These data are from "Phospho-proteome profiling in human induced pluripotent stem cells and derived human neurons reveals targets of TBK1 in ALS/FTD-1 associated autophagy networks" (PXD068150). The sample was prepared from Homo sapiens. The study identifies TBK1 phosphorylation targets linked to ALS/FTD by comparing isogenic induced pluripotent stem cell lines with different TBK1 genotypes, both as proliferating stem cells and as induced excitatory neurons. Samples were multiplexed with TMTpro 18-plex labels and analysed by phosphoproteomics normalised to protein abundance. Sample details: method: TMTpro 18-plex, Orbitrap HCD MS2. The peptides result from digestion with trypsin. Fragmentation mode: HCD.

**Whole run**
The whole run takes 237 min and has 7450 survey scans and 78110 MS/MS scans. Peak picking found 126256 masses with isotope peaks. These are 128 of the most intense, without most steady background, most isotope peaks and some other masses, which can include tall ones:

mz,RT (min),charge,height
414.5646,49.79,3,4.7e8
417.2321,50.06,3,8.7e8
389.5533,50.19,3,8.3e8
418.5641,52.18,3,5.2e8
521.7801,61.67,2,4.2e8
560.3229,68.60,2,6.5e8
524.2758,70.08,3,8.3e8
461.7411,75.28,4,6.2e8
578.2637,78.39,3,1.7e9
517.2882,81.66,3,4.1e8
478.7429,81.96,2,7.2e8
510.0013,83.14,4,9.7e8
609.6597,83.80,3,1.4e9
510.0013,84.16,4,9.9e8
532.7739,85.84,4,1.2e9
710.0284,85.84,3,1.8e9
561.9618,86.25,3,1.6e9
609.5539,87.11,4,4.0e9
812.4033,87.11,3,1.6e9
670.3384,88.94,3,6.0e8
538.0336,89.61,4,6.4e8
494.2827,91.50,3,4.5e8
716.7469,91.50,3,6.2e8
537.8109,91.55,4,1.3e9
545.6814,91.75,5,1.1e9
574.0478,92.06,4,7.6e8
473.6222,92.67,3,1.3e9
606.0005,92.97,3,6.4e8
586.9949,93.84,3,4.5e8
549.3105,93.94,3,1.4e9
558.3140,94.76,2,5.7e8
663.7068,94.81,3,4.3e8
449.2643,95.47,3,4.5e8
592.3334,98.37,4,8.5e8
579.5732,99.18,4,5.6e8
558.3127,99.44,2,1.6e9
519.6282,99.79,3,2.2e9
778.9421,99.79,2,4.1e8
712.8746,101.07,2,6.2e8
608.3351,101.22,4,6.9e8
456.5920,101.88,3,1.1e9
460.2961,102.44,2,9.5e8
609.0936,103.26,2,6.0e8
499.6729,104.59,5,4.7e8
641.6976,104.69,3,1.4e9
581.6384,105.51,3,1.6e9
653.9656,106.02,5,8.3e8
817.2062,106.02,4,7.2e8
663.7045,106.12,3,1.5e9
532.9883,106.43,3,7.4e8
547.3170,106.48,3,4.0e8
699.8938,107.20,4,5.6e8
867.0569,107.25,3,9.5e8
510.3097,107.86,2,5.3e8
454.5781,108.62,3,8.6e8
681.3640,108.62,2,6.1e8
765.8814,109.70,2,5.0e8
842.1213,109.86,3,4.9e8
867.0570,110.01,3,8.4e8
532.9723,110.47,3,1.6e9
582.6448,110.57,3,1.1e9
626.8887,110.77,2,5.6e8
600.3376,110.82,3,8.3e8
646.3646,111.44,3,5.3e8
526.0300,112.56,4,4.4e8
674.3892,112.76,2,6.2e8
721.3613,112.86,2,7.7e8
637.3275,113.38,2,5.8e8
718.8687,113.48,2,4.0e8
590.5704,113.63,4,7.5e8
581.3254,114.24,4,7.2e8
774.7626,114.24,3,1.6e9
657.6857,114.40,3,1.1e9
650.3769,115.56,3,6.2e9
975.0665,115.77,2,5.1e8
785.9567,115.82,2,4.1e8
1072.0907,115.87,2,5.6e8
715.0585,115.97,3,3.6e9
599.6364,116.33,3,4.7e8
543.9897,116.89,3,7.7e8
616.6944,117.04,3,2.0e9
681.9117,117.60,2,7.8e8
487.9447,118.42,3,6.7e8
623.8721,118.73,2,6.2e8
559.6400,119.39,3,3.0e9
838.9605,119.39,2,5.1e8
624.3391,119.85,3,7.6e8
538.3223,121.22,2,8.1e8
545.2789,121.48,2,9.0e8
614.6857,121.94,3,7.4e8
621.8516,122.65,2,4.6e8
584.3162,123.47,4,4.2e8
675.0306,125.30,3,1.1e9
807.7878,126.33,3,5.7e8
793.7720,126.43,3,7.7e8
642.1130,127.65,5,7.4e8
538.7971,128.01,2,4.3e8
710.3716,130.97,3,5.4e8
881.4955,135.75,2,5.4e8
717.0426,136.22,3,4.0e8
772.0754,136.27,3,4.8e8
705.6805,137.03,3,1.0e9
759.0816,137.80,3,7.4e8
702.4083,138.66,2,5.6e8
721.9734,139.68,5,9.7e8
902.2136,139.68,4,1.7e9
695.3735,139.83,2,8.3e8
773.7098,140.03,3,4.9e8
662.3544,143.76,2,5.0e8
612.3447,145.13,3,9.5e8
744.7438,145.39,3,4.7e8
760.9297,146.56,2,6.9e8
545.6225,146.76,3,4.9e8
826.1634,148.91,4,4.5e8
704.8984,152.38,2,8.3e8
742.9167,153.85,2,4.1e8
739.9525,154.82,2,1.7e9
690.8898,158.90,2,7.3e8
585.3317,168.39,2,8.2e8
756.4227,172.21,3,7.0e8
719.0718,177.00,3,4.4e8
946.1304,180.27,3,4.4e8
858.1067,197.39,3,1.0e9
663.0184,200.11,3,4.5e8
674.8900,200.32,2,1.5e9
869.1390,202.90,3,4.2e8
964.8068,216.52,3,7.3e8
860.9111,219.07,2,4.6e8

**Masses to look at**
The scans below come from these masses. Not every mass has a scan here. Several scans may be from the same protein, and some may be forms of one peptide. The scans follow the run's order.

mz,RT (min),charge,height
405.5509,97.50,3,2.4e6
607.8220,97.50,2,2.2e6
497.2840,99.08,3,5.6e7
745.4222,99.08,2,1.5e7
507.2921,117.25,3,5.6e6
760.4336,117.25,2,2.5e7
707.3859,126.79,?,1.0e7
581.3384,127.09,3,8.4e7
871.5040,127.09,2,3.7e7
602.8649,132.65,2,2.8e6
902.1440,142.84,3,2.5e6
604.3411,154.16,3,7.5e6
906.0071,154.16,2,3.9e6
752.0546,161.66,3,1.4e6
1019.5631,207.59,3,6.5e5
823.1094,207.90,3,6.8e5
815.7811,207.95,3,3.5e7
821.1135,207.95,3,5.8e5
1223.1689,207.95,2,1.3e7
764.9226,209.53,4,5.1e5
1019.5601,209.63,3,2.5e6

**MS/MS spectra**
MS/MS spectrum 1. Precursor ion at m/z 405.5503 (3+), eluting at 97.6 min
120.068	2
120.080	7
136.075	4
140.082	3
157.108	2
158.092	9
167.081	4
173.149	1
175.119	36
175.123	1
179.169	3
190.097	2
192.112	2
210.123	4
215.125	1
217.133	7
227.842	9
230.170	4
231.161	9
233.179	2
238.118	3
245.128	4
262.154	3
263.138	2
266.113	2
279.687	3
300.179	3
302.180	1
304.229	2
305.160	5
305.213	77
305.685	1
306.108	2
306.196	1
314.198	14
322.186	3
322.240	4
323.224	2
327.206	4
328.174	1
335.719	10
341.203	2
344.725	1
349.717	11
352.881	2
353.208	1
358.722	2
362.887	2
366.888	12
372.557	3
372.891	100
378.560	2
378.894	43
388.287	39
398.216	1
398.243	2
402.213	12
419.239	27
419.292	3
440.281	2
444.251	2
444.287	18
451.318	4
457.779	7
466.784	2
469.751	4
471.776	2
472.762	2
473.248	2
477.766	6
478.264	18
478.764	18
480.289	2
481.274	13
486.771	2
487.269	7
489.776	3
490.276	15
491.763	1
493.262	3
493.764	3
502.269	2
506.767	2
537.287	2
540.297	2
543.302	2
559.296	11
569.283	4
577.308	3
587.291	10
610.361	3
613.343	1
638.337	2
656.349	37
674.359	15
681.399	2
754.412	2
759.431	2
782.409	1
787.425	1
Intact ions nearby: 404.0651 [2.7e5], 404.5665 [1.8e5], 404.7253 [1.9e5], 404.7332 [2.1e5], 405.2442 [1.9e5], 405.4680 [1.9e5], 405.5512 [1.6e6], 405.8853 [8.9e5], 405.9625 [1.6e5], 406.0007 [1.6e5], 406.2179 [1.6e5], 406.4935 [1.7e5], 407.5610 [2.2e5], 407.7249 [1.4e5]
Matches:
1) (+304.21)-RPS(+79.97)APFR (99%)
Protein: G-protein coupled receptor family C group 5 member B (GPRC5B, Q9NZH0)
Peak labels:
y1	175.12
y2	322.19
y3	419.24
y3 2+	210.12
y4	490.28
b1 2+	231.16
b2 2+	279.69
y1-H2O	157.11
y1-NH3	158.09
y2-NH3	305.16
y3-NH3	402.21
y4-NH3	473.25
y5-H3PO4	559.30
y6-H3PO4	656.35
b3-H3PO4 2+	314.20
b4-H3PO4 2+	349.72
b5-H3PO4 2+	398.24
b6-H3PO4 2+	471.78
precursor-H3PO4 3+	372.89
int. PF-CO	217.13
int. PF	245.13
imm. F	120.08
intact tag	305.21

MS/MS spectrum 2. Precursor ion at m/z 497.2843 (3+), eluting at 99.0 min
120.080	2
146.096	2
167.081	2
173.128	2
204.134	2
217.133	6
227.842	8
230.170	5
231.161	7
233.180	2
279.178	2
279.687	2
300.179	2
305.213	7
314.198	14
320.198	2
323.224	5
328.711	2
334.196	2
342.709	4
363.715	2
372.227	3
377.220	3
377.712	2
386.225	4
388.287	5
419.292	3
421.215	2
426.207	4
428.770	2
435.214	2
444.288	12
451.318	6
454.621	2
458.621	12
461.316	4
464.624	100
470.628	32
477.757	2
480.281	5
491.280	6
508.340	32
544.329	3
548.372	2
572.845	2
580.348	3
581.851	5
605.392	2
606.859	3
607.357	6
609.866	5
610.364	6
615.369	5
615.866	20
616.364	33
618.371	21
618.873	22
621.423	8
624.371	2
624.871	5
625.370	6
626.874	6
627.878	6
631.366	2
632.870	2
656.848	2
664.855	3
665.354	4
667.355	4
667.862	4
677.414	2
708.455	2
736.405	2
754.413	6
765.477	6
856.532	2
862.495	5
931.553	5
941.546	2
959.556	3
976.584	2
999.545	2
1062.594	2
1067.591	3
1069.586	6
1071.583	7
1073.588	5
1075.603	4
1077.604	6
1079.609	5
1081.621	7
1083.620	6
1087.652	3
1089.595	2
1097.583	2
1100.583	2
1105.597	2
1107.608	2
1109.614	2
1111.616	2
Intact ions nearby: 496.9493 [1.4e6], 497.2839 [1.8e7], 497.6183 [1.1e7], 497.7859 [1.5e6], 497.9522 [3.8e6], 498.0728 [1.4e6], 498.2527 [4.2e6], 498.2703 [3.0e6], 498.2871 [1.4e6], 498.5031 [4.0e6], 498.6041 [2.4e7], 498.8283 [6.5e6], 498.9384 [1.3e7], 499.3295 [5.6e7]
Matches:
1) (+304.21)-RPS(+79.97)GSLGK(+304.21) (99%)
Protein: G-protein coupled receptor family C group 5 member B (GPRC5B, Q9NZH0)
Peak labels:
y1	451.32
y2	508.34
y3	621.42
y4	708.46
y5	765.48
b1	461.32
b1 2+	231.16
b2 2+	279.69
b5 2+	435.21
y7-H3PO4	931.55
b3-H3PO4 2+	314.20
b4-H3PO4 2+	342.71
b5-H3PO4 2+	386.23
b5-H2O 2+	426.21
b7-H3PO4	941.55
precursor-H3PO4 3+	464.62
precursor-H2O 3+	491.28
intact tag	305.21

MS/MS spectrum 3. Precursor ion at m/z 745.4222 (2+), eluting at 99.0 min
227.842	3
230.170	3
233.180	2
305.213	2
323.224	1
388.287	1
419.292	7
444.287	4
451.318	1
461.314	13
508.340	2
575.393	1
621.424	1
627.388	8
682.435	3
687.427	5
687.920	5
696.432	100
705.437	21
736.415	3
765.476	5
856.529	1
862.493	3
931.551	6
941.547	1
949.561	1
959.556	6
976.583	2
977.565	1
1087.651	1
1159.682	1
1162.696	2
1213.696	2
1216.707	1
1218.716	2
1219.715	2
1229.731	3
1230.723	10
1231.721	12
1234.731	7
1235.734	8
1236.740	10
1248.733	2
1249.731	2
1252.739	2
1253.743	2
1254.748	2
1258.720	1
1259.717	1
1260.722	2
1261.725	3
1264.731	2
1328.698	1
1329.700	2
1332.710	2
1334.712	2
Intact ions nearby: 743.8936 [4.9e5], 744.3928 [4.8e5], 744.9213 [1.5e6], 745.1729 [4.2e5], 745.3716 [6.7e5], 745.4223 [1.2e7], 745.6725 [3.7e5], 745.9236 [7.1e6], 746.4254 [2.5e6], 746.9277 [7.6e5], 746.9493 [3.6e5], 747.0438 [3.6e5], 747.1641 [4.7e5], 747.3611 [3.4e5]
The same neutral mass as scan 2, in a different charge state and at about the same time. Shared peaks include that scan's b1, y1, y2, y3 and y5.
Matches:
1) (+304.21)-RPS(+79.97)GSLGK(+304.21) (98%)
Protein: G-protein coupled receptor family C group 5 member B (GPRC5B, Q9NZH0)
Peak labels:
y1	451.32
y2	508.34
y3	621.42
y5	765.48
b1	461.31
y7-H3PO4	931.55
b3-H3PO4	627.39
b7-H3PO4	941.55
precursor-H3PO4 2+	696.43
precursor-H2O 2+	736.42
intact tag	305.21

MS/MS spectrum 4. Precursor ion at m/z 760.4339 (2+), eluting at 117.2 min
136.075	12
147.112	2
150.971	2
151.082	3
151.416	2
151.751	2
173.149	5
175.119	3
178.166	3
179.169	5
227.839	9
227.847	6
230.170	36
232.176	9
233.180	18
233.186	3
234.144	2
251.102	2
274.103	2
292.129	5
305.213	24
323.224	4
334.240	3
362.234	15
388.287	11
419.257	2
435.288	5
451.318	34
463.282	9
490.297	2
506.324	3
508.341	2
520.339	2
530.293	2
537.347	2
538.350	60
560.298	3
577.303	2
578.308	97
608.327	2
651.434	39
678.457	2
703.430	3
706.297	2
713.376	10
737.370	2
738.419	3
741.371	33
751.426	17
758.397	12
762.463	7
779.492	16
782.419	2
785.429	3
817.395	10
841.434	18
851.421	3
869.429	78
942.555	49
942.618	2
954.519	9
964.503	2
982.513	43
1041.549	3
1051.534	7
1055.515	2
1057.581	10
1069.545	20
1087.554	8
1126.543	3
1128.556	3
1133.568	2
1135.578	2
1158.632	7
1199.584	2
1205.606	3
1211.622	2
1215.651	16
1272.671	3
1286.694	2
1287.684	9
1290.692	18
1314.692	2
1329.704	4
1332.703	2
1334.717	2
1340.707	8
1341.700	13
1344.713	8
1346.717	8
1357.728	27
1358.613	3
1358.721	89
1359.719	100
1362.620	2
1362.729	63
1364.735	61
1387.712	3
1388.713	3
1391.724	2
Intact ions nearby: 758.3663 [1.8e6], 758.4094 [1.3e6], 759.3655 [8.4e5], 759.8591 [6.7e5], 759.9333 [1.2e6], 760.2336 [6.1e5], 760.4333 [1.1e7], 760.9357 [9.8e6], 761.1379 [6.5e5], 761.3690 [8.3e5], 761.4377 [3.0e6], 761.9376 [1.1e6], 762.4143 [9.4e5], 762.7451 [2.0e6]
Matches:
1) (+304.21)-GTDYQLSK(+304.21) (99%)
Protein: Tyrosine--tRNA ligase, cytoplasmic (YARS1, P54577)
Peak labels:
y1	451.32
y2	538.35
y3	651.43
y4	779.49
y5	942.56
y6	1057.58
y7	1158.63
b1	362.23
b2	463.28
b3	578.31
b4	741.37
b5	869.43
b6	982.51
b7	1069.55
y2-H2O	520.34
y4-NH3	762.46
b3-H2O	560.30
b5-H2O	851.42
b6-H2O	964.50
b7-H2O	1051.53
a1	334.24
a2	435.29
a4	713.38
a5	841.43
a6	954.52
a7	1041.55
precursor-H2O 2+	751.43
int. YQ	292.13
imm. Y	136.08
intact tag	305.21

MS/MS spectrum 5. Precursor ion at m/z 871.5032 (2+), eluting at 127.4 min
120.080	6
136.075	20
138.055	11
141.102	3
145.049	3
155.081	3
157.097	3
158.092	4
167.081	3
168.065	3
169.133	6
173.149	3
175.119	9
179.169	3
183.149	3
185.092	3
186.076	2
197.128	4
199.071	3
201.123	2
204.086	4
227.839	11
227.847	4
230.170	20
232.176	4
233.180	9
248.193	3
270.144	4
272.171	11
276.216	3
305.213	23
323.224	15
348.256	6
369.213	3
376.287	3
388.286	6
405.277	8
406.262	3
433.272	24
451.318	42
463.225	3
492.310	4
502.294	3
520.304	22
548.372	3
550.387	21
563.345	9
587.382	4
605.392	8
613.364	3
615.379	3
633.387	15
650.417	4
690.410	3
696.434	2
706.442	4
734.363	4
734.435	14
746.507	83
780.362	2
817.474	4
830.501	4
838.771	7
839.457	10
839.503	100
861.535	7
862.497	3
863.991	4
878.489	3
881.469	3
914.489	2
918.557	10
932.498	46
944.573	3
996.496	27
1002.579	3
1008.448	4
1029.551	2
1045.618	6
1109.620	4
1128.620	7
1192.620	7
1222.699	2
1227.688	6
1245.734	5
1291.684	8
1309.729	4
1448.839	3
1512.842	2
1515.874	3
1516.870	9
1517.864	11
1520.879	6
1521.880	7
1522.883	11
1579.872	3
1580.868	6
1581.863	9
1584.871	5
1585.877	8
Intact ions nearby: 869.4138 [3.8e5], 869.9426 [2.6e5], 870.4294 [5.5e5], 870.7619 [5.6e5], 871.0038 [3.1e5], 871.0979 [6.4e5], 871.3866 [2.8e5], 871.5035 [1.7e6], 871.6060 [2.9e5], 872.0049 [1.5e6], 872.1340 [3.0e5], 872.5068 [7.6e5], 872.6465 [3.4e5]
Matches:
1) (+304.21)-QSLTM(+15.99)DPVVK(+304.21) (99%)
Protein: Heat shock 70 kDa protein 4 (HSPA4, P34932)
Peak labels:
y1	451.32
y2	550.39
y4	746.51
y5	861.54
y7	1109.62
y8	1222.70
y9	1309.73
b1	433.27
b2	520.30
b3	633.39
b4	734.44
b5	881.47
b6	996.50
b8	1192.62
b9	1291.68
y6-CH4SO	944.57
y7-CH4SO	1045.62
y9-CH4SO	1245.73
b2-H2O	502.29
b3-H2O	615.38
b5-CH4SO	817.47
b6-CH4SO	932.50
b7-CH4SO	1029.55
b8-CH4SO	1128.62
b9-CH4SO	1227.69
a1	405.28
a2	492.31
a3	605.39
a4	706.44
precursor-CH4SO 2+	839.50
precursor-H2O 2+	862.50
intact tag	305.21

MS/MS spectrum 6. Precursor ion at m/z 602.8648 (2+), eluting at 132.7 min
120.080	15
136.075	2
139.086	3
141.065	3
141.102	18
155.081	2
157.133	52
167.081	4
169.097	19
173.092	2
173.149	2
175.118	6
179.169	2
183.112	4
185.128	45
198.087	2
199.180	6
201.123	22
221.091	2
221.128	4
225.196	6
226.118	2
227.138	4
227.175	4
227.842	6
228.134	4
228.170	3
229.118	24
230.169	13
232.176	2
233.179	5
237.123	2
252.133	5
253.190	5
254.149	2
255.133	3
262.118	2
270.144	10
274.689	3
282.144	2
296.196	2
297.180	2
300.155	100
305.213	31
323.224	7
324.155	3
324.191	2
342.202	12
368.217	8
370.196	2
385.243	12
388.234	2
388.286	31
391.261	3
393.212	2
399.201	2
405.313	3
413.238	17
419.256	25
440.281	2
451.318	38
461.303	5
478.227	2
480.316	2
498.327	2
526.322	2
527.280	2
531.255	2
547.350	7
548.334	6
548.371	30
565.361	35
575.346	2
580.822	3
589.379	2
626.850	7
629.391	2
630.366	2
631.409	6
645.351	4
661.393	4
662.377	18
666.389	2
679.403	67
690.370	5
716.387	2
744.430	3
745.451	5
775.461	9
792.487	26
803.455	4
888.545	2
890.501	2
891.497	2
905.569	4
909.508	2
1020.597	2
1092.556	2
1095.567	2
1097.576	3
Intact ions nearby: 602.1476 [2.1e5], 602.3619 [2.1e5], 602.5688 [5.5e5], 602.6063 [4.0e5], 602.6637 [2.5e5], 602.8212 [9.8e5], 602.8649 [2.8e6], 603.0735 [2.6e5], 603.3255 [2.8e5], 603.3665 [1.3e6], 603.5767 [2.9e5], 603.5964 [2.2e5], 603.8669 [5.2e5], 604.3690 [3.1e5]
Matches:
1) ALDLLNNK(+304.21) (99%)
Protein: HEAT repeat-containing protein 1 (HEATR1, Q9H583)
Peak labels:
y1	451.32
y2	565.36
y3	679.40
y4	792.49
y5	905.57
y6	1020.60
b2	185.13
b3	300.16
b4	413.24
b5	526.32
y2-H2O	547.35
y2-NH3	548.33
y3-H2O	661.39
y3-NH3	662.38
y4-NH3	775.46
y4-NH3 2+	388.23
y5-NH3	888.55
b3-H2O	282.14
a2	157.13
a4	385.24
a5	498.33
int. LL-CO	199.18
int. LD-CO	201.12
int. LL	227.18
int. LN	228.13
int. LD	229.12
int. LDL	342.20
intact tag	305.21

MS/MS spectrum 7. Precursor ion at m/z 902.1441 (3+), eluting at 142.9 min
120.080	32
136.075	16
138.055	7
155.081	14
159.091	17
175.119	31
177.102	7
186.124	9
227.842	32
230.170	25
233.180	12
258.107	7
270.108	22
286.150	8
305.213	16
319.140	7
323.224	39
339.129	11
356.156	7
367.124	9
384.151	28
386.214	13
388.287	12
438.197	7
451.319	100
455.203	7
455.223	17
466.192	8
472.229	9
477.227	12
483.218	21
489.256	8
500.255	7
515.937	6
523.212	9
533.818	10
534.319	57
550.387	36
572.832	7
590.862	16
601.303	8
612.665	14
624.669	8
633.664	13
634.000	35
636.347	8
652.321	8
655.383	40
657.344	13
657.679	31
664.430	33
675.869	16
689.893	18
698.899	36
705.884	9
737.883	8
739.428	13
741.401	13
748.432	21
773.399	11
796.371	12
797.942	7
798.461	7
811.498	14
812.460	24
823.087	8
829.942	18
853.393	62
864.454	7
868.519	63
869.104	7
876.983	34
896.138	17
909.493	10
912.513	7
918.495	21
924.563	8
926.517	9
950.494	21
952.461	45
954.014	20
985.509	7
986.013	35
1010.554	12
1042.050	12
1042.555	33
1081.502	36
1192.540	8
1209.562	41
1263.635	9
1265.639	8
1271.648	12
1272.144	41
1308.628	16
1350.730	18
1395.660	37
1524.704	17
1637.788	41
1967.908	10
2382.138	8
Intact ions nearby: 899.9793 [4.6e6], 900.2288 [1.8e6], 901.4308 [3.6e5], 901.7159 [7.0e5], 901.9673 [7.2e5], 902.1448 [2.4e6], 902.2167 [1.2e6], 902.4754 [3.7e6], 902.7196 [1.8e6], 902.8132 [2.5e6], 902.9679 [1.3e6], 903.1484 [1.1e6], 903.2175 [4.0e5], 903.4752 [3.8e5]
Matches:
1) (+304.21)-K(+304.21)SQDLESVQEVGGSYWQR (99%)
Protein: HEAT repeat-containing protein 1 (HEATR1, Q9H583)
Peak labels:
y1	175.12
y3	489.26
y4	652.32
y6	796.37
y7	853.39
y8	952.46
y9	1081.50
y10	1209.56
y11	1308.63
y12	1395.66
y13	1524.70
y14	1637.79
y17	1967.91
b4 2+	534.32
b5 2+	590.86
b6 2+	655.38
b7 2+	698.90
b8 2+	748.43
b9 2+	812.46
b10 2+	876.98
b11 2+	926.52
y2-NH3	286.15
y3-NH3	472.23
y10-NH3	1192.54
b7-H2O 2+	689.89
b8-H2O 2+	739.43
precursor-H2O 3+	896.14
imm. Y	136.08
imm. W	159.09
intact tag	305.21

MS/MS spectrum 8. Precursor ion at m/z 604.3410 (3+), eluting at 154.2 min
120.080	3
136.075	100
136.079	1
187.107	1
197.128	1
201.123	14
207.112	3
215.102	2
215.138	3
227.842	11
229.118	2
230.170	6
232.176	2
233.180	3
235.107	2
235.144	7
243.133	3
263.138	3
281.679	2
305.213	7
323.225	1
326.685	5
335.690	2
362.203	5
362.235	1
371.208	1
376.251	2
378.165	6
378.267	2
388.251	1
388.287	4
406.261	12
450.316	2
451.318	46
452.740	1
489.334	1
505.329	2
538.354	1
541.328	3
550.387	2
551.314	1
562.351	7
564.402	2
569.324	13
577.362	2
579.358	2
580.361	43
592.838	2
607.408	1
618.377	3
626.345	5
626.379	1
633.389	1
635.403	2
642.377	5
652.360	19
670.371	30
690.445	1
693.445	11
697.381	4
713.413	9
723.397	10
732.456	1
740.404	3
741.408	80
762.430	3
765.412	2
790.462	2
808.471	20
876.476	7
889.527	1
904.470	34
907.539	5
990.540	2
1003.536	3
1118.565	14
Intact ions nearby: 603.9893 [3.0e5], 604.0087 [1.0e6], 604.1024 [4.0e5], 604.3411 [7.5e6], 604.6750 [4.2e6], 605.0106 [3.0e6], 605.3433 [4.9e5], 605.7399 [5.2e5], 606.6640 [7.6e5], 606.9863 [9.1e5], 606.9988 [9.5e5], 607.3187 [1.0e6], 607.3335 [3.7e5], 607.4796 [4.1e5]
Matches:
1) (+304.21)-TYTAYVDLEK(+304.21) (99%)
Protein: Tyrosine--tRNA ligase, cytoplasmic (YARS1, P54577)
Peak labels:
y1	451.32
y2	580.36
y3	693.45
y4	808.47
y5	907.54
b1	406.26
b2	569.32
b3	670.37
b4	741.41
b5	904.47
b6	1003.54
b7	1118.57
y2-H2O	562.35
y2-H2O 2+	281.68
y4-H2O	790.46
y5-H2O	889.53
b2-H2O	551.31
b3-H2O	652.36
b4-H2O	723.40
a1	378.27
a2	541.33
a3	642.38
a4	713.41
a5	876.48
int. VD-CO	187.11
int. DL-CO	201.12
int. AY-CO	207.11
int. VD	215.10
int. LE-CO	215.14
int. DL	229.12
int. AY	235.11
int. YV-CO	235.14
int. LE	243.13
int. YV	263.14
int. YVD	378.17
imm. Y	136.08
intact tag	305.21

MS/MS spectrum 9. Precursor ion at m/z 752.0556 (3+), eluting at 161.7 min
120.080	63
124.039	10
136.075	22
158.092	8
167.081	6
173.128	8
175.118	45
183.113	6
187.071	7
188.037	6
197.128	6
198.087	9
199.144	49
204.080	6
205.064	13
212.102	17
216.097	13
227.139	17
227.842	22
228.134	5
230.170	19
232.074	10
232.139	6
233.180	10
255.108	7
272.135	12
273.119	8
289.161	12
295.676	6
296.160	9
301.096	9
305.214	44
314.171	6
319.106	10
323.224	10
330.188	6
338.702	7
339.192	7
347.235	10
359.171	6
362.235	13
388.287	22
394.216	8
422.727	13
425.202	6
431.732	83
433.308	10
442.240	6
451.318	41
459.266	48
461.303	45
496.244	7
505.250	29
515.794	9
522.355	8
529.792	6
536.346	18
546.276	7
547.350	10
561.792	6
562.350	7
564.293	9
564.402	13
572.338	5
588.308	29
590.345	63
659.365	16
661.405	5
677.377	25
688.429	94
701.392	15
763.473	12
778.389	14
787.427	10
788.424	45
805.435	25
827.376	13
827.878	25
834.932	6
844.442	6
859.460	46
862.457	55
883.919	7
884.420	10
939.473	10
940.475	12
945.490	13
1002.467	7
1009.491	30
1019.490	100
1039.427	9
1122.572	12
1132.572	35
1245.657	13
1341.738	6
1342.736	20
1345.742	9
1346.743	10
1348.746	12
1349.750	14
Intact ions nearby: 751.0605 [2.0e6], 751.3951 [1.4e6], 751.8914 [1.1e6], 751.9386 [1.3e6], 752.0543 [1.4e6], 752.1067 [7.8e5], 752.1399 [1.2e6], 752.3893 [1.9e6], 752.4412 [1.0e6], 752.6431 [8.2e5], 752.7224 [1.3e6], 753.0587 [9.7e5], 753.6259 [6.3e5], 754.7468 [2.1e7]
Matches:
1) (+304.21)-GVESQGM(+15.99)LLC(+57.02)ASIEGINR (99%)
Protein: Tyrosine--tRNA ligase, cytoplasmic (YARS1, P54577)
Peak labels:
y1	175.12
y2	289.16
y4	459.27
y5	588.31
y6	701.39
y7	788.42
y8	859.46
y9	1019.49
y10	1132.57
y11	1245.66
b1	362.24
b2	461.30
b3	590.35
b4	677.38
b5	805.44
b6	862.46
b7	1009.49
b8	1122.57
y1-NH3	158.09
y2-NH3	272.14
y4-NH3	442.24
y9-NH3	1002.47
b3-H2O	572.34
b4-H2O	659.37
b5-H2O	787.43
b6-H2O	844.44
b7-CH4SO	945.49
a2	433.31
a3	562.35
int. EG	187.07
int. SQ-H2O	198.09
int. C(+57.02)A-CO	204.08
int. GM(+15.99)	205.06
int. SQ	216.10
int. IN	228.13
int. C(+57.02)A	232.07
int. SQG-H2O	255.11
int. SQG	273.12
int. C(+57.02)AS-H2O	301.10
int. C(+57.02)AS	319.11
intact tag	305.21

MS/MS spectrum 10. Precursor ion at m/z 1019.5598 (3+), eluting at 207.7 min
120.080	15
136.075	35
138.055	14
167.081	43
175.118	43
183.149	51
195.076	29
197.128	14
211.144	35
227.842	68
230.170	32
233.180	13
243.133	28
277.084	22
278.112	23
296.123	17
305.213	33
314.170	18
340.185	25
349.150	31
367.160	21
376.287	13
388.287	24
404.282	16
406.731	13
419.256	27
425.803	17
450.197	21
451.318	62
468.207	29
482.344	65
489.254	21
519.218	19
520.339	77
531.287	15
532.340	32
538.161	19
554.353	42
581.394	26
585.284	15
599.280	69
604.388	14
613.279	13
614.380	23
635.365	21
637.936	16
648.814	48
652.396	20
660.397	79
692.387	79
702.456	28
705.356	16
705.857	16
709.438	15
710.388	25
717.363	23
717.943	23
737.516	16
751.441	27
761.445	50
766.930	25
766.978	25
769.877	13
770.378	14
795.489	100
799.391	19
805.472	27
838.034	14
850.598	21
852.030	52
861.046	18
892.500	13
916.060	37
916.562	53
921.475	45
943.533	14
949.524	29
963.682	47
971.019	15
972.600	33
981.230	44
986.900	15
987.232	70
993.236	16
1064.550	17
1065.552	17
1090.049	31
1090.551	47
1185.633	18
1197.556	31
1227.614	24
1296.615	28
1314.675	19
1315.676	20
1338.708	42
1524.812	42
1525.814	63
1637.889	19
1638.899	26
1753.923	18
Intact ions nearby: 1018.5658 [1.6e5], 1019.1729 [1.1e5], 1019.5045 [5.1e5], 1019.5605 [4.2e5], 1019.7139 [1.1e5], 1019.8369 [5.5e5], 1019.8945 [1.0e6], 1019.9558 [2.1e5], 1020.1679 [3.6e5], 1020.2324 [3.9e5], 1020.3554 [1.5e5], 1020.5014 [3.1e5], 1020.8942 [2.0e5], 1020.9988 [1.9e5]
Matches:
1) (+304.21)-VK(+304.21)TS(+79.97)TVDLPIENQLLWQIDR (45%)
2) (+304.21)-VK(+304.21)TST(+79.97)VDLPIENQLLWQIDR (35%)
3) (+304.21)-VK(+304.21)T(+79.97)STVDLPIENQLLWQIDR (10%)
Protein: Heat shock 70 kDa protein 4 (HSPA4, P34932)
Peak labels (top candidate):
y1	175.12
y4	531.29
y5	717.36
y7	943.53
y9	1185.63
y10	1314.68
y12	1524.81
y13	1637.89
b1	404.28
b7 2+	710.39
b8 2+	766.93
b5-H3PO4 2+	554.35
b8-H3PO4 2+	717.94
a1	376.29
precursor-H3PO4 3+	986.90
intact tag	305.21
y10 isotope	1315.68
y12 isotope	1525.81
y13 isotope	1638.90

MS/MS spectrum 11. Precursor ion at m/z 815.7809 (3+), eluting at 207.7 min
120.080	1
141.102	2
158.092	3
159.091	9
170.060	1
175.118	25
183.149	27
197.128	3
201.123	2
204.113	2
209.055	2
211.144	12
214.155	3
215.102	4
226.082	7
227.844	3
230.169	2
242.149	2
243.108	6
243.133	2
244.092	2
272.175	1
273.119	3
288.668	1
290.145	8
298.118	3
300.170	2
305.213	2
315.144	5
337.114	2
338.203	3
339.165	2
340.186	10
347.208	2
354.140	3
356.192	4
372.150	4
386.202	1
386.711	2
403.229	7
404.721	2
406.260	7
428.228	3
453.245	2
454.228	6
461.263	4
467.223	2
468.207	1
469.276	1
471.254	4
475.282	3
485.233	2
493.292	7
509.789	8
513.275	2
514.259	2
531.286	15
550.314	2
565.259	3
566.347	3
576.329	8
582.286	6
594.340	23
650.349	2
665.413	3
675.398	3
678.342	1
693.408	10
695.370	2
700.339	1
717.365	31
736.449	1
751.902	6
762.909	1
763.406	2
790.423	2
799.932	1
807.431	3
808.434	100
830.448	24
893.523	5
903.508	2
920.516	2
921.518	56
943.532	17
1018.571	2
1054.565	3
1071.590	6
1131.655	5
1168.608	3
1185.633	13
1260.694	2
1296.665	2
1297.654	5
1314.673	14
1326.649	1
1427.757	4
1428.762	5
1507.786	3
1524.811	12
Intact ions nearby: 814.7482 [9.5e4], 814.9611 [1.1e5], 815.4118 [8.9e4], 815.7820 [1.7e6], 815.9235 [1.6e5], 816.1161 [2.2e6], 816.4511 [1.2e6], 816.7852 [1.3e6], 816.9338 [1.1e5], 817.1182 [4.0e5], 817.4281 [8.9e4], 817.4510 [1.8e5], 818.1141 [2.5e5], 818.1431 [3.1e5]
Matches:
1) (+304.21)-TSTVDLPIENQLLWQIDR (99%)
Protein: Heat shock 70 kDa protein 4 (HSPA4, P34932)
Peak labels:
y1	175.12
y2	290.15
y3	403.23
y4	531.29
y5	717.37
y6	830.45
y7	943.53
y8	1071.59
y9	1185.63
y10	1314.67
y11	1427.76
y12	1524.81
y12 2+	762.91
b1	406.26
b2	493.29
b3	594.34
b4	693.41
b5	808.43
b6	921.52
b7	1018.57
b8	1131.66
b9	1260.69
y1-NH3	158.09
y2-NH3	273.12
y3-NH3	386.20
y4-H2O	513.28
y4-NH3	514.26
y5-NH3	700.34
y8-NH3	1054.57
y9-NH3	1168.61
y10-H2O	1296.67
y10-NH3	1297.65
y12-NH3	1507.79
b2-H2O	475.28
b3-H2O	576.33
b4-H2O	675.40
b5-H2O	790.42
b6-H2O	903.51
a3	566.35
a4	665.41
a6	893.52
int. LP-CO	183.15
int. TV	201.12
int. LP	211.14
int. QL-CO	214.16
int. VD	215.10
int. EN-H2O	226.08
int. QL	242.15
int. NQ	243.11
int. IE	243.13
int. EN	244.09
int. LW-CO	272.18
int. LW	300.17
int. WQ	315.14
int. PIE	340.19
int. ENQ-H2O	354.14
int. NQL	356.19
int. ENQ	372.15
int. LWQ	428.23
int. PIEN	454.23
int. NQLL	469.28
int. IENQ	485.23
int. PIENQ	582.29
int. PIENQL	695.37
imm. W	159.09
intact tag	305.21
y12 2+ isotope	763.41
y11 isotope	1428.76

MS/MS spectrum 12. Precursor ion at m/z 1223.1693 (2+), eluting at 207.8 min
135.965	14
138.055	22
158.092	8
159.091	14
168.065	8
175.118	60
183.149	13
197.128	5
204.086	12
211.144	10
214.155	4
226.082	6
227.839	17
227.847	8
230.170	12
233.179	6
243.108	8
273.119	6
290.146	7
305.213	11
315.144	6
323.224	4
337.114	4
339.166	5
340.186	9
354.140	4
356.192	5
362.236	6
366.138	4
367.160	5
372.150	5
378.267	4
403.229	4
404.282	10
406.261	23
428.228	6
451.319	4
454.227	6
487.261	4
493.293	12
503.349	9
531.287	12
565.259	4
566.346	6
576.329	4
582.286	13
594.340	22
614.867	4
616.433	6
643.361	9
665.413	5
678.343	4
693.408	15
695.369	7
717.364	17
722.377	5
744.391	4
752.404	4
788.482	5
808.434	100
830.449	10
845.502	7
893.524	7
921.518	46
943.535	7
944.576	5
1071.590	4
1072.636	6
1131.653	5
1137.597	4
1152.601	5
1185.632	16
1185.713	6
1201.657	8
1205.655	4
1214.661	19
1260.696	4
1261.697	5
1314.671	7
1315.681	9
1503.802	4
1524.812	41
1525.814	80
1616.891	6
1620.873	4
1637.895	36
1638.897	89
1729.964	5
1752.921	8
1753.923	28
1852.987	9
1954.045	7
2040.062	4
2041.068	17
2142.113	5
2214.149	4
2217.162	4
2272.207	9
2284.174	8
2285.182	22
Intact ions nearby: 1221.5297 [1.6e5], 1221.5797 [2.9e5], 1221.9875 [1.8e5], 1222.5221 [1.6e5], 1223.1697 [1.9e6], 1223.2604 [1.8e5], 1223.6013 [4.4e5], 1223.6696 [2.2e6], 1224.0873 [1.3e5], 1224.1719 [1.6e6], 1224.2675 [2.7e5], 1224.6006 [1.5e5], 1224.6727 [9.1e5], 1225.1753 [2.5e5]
Same neutral mass as scan 11, at another charge and at about the same time. Shared peaks include scan 11's y4, y5, y6, y7, y8, y9, y10 and y12.
Matches:
1) (+304.21)-TSTVDLPIENQLLWQIDR (99%)
Protein: Heat shock 70 kDa protein 4 (HSPA4, P34932)
Peak labels:
y1	175.12
y2	290.15
y3	403.23
y4	531.29
y5	717.36
y6	830.45
y7	943.54
y8	1071.59
y9	1185.63
y10	1314.67
y12	1524.81
y13	1637.90
y14	1752.92
y17	2040.06
b1	406.26
b2	493.29
b3	594.34
b4	693.41
b5	808.43
b6	921.52
b8	1131.65
b9	1260.70
y1-NH3	158.09
y2-NH3	273.12
y13-NH3	1620.87
b3-H2O	576.33
a1	378.27
a3	566.35
a4	665.41
a6	893.52
precursor-NH3 2+	1214.66
int. LP-CO	183.15
int. LP	211.14
int. NQ	243.11
int. WQ	315.14
int. PIE	340.19
int. ENQ-H2O	354.14
int. NQL	356.19
int. ENQ	372.15
int. LWQ	428.23
int. PIEN	454.23
int. PIENQ	582.29
int. PIENQL	695.37
imm. W	159.09
intact tag	305.21
b9 isotope	1261.70
y10 isotope	1315.68

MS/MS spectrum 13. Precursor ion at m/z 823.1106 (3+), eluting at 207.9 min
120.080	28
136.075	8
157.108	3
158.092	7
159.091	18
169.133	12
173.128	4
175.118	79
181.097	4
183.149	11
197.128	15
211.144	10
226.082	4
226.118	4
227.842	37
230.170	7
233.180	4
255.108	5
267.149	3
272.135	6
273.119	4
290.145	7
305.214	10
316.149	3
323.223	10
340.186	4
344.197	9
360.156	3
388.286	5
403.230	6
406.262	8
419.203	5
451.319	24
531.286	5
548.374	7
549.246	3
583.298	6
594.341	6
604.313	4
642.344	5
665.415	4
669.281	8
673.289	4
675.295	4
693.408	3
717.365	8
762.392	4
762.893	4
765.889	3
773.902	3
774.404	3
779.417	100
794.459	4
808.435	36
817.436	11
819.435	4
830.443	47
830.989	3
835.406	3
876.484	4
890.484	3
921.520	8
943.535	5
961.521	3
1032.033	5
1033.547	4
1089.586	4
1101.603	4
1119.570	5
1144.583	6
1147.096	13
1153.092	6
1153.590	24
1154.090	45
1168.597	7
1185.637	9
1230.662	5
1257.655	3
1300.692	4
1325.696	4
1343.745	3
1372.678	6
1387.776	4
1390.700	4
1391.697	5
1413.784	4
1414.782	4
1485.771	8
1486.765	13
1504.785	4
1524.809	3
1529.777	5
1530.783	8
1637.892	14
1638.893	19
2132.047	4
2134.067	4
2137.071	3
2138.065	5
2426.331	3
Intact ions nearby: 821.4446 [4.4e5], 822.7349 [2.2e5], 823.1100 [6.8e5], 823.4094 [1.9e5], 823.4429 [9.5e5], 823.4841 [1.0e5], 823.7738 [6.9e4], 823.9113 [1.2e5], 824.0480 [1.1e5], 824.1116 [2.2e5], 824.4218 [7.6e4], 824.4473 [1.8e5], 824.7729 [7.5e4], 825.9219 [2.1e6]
Compared with scan 12, the neutral mass is about 21.99 Da heavier. Recurring here: that scan's y1, y2, y3, y4, y5, y6, y7 and y9.
Matches:
1) (+304.21)-TSTVDLPIENQLLWQIDR plus a sodium ion in place of a proton (+21.982 Da), site not determined (90%)
Protein: Heat shock 70 kDa protein 4 (HSPA4, P34932)
Peak labels:
y1	175.12
y2	290.15
y3	403.23
y4	531.29
y5	717.37
y6	830.44
y7	943.54
y9	1185.64
y12 2+	773.90
b1	406.26
b3	594.34
b4	693.41
b5	808.44
b6	921.52
y1-H2O	157.11
y1-NH3	158.09
y2-H2O	272.14
y2-NH3	273.12
y12-NH3	1529.78
a4	665.42
precursor-NH3 3+	817.44
int. TVD	316.15
imm. W	159.09
intact tag	305.21
y12 2+ isotope	774.40
y12-NH3 isotope	1530.78

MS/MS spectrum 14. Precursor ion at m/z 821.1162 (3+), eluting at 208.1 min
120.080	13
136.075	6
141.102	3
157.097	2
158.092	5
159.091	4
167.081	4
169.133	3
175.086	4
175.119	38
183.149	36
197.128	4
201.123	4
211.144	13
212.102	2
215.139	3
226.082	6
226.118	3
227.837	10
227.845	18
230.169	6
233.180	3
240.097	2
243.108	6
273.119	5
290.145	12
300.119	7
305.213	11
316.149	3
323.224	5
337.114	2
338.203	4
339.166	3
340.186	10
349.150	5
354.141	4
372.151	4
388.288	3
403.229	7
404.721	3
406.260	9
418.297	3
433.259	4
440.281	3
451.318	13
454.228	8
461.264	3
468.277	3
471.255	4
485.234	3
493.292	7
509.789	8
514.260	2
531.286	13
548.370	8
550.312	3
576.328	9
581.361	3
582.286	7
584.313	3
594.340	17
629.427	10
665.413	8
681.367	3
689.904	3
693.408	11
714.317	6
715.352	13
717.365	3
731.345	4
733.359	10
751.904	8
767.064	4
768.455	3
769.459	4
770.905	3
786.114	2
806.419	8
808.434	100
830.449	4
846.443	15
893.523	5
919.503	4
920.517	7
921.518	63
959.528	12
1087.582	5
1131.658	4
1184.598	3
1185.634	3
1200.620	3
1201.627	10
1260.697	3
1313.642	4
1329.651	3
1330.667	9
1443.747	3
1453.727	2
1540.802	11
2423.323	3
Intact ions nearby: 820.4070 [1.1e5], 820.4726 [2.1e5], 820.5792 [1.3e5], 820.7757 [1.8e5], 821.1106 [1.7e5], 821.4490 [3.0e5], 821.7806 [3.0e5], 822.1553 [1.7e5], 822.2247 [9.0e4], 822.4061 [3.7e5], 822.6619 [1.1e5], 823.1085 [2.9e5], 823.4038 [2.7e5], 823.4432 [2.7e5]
Against scan 12, this peptide measures about 16.00 Da heavier. Recurring here: that scan's b5, b6, b8, b9, y1, y2, y3 and y4. Shifted by that mass: that scan's y5 to 733.36, y6 to 846.44, y7 to 959.53, y8 to 1087.58, y9 to 1201.63.
Matches:
1) (+304.21)-TSTVDLPIENQLLW(+15.99)QIDR (75%)
Protein: Heat shock 70 kDa protein 4 (HSPA4, P34932), if the peptide is right
Peak labels:
y1	175.12
y2	290.15
y3	403.23
y4	531.29
y5	733.36
y6	846.44
y7	959.53
y8	1087.58
y9	1201.63
y10	1330.67
y11	1443.75
y12	1540.80
y12 2+	770.91
b1	406.26
b2	493.29
b3	594.34
b4	693.41
b5	808.43
b6	921.52
b8	1131.66
b9	1260.70
y1-NH3	158.09
y2-NH3	273.12
y4-NH3	514.26
y5-H2O	715.35
y9-NH3	1184.60
y10-NH3	1313.64
b3-H2O	576.33
a4	665.41
a6	893.52
int. LP-CO	183.15
int. TV	201.12
int. LP	211.14
int. NQ	243.11
int. TVD	316.15
int. PIE	340.19
int. ENQ-H2O	354.14
int. ENQ	372.15
int. PIEN	454.23
int. IENQ	485.23
int. PIENQ	582.29
imm. W	159.09
intact tag	305.21

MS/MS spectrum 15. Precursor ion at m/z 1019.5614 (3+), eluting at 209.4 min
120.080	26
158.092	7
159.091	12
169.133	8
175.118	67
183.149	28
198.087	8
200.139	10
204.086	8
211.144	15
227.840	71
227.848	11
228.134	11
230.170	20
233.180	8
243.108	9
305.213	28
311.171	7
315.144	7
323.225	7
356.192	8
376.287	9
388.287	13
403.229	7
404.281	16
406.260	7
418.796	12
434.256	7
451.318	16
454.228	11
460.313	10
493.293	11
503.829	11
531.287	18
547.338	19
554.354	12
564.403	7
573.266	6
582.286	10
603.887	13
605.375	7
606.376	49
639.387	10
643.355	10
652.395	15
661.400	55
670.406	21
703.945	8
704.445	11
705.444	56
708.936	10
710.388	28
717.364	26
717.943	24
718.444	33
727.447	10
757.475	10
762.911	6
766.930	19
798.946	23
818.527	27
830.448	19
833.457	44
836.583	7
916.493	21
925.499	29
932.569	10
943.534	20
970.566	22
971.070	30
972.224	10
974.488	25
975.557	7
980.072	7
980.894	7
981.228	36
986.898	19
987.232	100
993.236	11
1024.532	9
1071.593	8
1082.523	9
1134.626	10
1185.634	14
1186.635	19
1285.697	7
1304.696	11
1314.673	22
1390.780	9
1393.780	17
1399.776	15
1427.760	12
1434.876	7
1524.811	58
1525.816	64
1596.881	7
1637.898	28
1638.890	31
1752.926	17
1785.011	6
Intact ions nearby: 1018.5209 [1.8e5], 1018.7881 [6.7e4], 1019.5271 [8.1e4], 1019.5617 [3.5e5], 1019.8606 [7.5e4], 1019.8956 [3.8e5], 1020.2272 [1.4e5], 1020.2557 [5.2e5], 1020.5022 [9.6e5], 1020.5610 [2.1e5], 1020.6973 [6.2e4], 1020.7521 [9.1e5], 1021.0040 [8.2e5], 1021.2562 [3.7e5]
Relative to scan 12, this peptide measures about 611.34 Da heavier. The peaks in common include that scan's y6, y7, y8, y9, y10, y12, y13 and y14.
Matches:
1) (+304.21)-VK(+304.21)T(+79.97)STVDLPIENQLLWQIDR (75%)
2) (+304.21)-VK(+304.21)TS(+79.97)TVDLPIENQLLWQIDR (25%)
Protein: Heat shock 70 kDa protein 4 (HSPA4, P34932)
Peak labels (top candidate):
y1	175.12
y3	403.23
y4	531.29
y5	717.36
y6	830.45
y7	943.53
y8	1071.59
y9	1185.63
y10	1314.67
y11	1427.76
y12	1524.81
y12 2+	762.91
y13	1637.90
y14	1752.93
b1	404.28
b2	836.58
b2 2+	418.80
b7 2+	710.39
b8 2+	766.93
y1-NH3	158.09
b3-H3PO4 2+	460.31
b4-H3PO4 2+	503.83
b5-H3PO4 2+	554.35
b6-H3PO4 2+	603.89
b7-H3PO4 2+	661.40
b8-H3PO4	1434.88
b8-H3PO4 2+	717.94
a1	376.29
precursor-H3PO4 3+	986.90
int. NQL	356.19
int. PIEN	454.23
int. PIENQ	582.29
imm. W	159.09
intact tag	305.21
b8-H3PO4 2+ isotope	718.44
y9 isotope	1186.64
y12 isotope	1525.82
y13 isotope	1638.89

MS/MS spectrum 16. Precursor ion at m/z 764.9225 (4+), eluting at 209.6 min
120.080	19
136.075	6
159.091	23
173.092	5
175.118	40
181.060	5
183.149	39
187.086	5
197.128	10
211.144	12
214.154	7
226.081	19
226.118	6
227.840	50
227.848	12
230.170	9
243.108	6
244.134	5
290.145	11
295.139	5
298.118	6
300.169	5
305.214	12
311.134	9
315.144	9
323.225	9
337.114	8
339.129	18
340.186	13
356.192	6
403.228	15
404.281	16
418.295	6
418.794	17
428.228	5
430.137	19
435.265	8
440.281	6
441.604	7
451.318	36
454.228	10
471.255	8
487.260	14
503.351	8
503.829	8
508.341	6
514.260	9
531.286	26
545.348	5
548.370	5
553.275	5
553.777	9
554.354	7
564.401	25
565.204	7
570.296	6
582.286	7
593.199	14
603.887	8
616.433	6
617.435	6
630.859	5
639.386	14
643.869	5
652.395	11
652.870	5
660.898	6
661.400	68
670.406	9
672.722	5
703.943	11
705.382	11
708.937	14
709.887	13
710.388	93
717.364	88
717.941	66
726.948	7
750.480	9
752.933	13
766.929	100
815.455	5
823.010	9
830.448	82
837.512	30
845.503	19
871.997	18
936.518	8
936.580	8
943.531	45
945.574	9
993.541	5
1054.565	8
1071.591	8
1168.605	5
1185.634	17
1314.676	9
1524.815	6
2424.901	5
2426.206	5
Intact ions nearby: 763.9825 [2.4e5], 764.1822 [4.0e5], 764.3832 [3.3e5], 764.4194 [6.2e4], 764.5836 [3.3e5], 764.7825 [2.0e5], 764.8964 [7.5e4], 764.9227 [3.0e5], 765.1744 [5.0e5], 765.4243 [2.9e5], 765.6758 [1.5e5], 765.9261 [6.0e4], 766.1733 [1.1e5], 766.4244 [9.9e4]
Against scan 12, the neutral mass is about 611.34 Da heavier. Shared peaks include scan 12's y4, y5, y6, y7, y8, y9, y10 and y12.
Matches:
1) (+304.21)-VK(+304.21)TS(+79.97)TVDLPIENQLLWQIDR (65%)
2) (+304.21)-VK(+304.21)T(+79.97)STVDLPIENQLLWQIDR (30%)
Protein: Heat shock 70 kDa protein 4 (HSPA4, P34932)
Peak labels (top candidate):
y1	175.12
y2	290.15
y3	403.23
y4	531.29
y5	717.36
y6	830.45
y7	943.53
y8	1071.59
y9	1185.63
y10	1314.68
y12	1524.82
b1	404.28
b2 2+	418.79
b6 2+	652.87
b7 2+	710.39
b8 2+	766.93
b9 2+	815.46
b10 2+	872.00
b11 2+	936.52
b12 2+	993.54
y4-NH3	514.26
y8-NH3	1054.57
y9-NH3	1168.61
y11-H2O 2+	705.38
b4-H3PO4 2+	503.83
b5-H3PO4 2+	554.35
b6-H3PO4 2+	603.89
b6-H2O 2+	643.87
b7-H3PO4 2+	661.40
b8-H3PO4 2+	717.94
b10-H3PO4 2+	823.01
int. LP-CO	183.15
int. LP	211.14
int. NQ	243.11
int. LW	300.17
int. WQ	315.14
int. PIE	340.19
int. NQL	356.19
int. LWQ	428.23
int. PIEN	454.23
int. PIENQ	582.29
imm. W	159.09
intact tag	305.21

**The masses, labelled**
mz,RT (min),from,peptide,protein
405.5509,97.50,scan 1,(+304.21)-RPS(+79.97)APFR,GPRC5B
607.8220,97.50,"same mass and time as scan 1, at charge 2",(+304.21)-RPS(+79.97)APFR,GPRC5B
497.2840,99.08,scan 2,(+304.21)-RPS(+79.97)GSLGK(+304.21),GPRC5B
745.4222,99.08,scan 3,(+304.21)-RPS(+79.97)GSLGK(+304.21),GPRC5B
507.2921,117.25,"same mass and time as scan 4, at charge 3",(+304.21)-GTDYQLSK(+304.21),YARS1
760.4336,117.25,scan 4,(+304.21)-GTDYQLSK(+304.21),YARS1
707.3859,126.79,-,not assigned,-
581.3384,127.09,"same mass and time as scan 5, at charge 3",(+304.21)-QSLTM(+15.99)DPVVK(+304.21),HSPA4
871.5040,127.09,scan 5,(+304.21)-QSLTM(+15.99)DPVVK(+304.21),HSPA4
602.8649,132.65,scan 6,ALDLLNNK(+304.21),HEATR1
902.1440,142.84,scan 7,(+304.21)-K(+304.21)SQDLESVQEVGGSYWQR,HEATR1
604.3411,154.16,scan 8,(+304.21)-TYTAYVDLEK(+304.21),YARS1
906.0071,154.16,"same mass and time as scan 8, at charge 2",(+304.21)-TYTAYVDLEK(+304.21),YARS1
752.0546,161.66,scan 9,(+304.21)-GVESQGM(+15.99)LLC(+57.02)ASIEGINR,YARS1
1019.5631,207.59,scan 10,(+304.21)-VK(+304.21)TS(+79.97)TVDLPIENQLLWQIDR (site uncertain),HSPA4
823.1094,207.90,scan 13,(+304.21)-TSTVDLPIENQLLWQIDR + a sodium ion in place of a proton (+21.982 Da) (site open),HSPA4
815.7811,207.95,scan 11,(+304.21)-TSTVDLPIENQLLWQIDR,HSPA4
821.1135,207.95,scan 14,(+304.21)-TSTVDLPIENQLLW(+15.99)QIDR (uncertain),"HSPA4, if the peptide is right"
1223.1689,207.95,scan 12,(+304.21)-TSTVDLPIENQLLWQIDR,HSPA4
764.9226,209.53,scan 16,(+304.21)-VK(+304.21)TS(+79.97)TVDLPIENQLLWQIDR (site uncertain),HSPA4
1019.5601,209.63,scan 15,(+304.21)-VK(+304.21)T(+79.97)STVDLPIENQLLWQIDR (site uncertain),HSPA4

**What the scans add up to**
- Scans 1, 2 and 3: 2 peptides of G-protein coupled receptor family C group 5 member B (GPRC5B, Q9NZH0). These scans cover residues 358-372 of its 403 residues.
- Scans 4, 8 and 9: 3 peptides of Tyrosine--tRNA ligase, cytoplasmic (YARS1, P54577). These scans cover residues 120-127, 288-297 and 433-450 of its 528 residues.
- Scans 5, 10, 11, 12, 13, 15 and 16: 3 peptides of Heat shock 70 kDa protein 4 (HSPA4, P34932). These scans cover residues 572-591 and 755-764 of its 840 residues. Scan 14 may belong here too.
- Scans 6 and 7: 2 peptides of HEAT repeat-containing protein 1 (HEATR1, Q9H583). These scans cover residues 1189-1206 and 1619-1626 of its 2144 residues.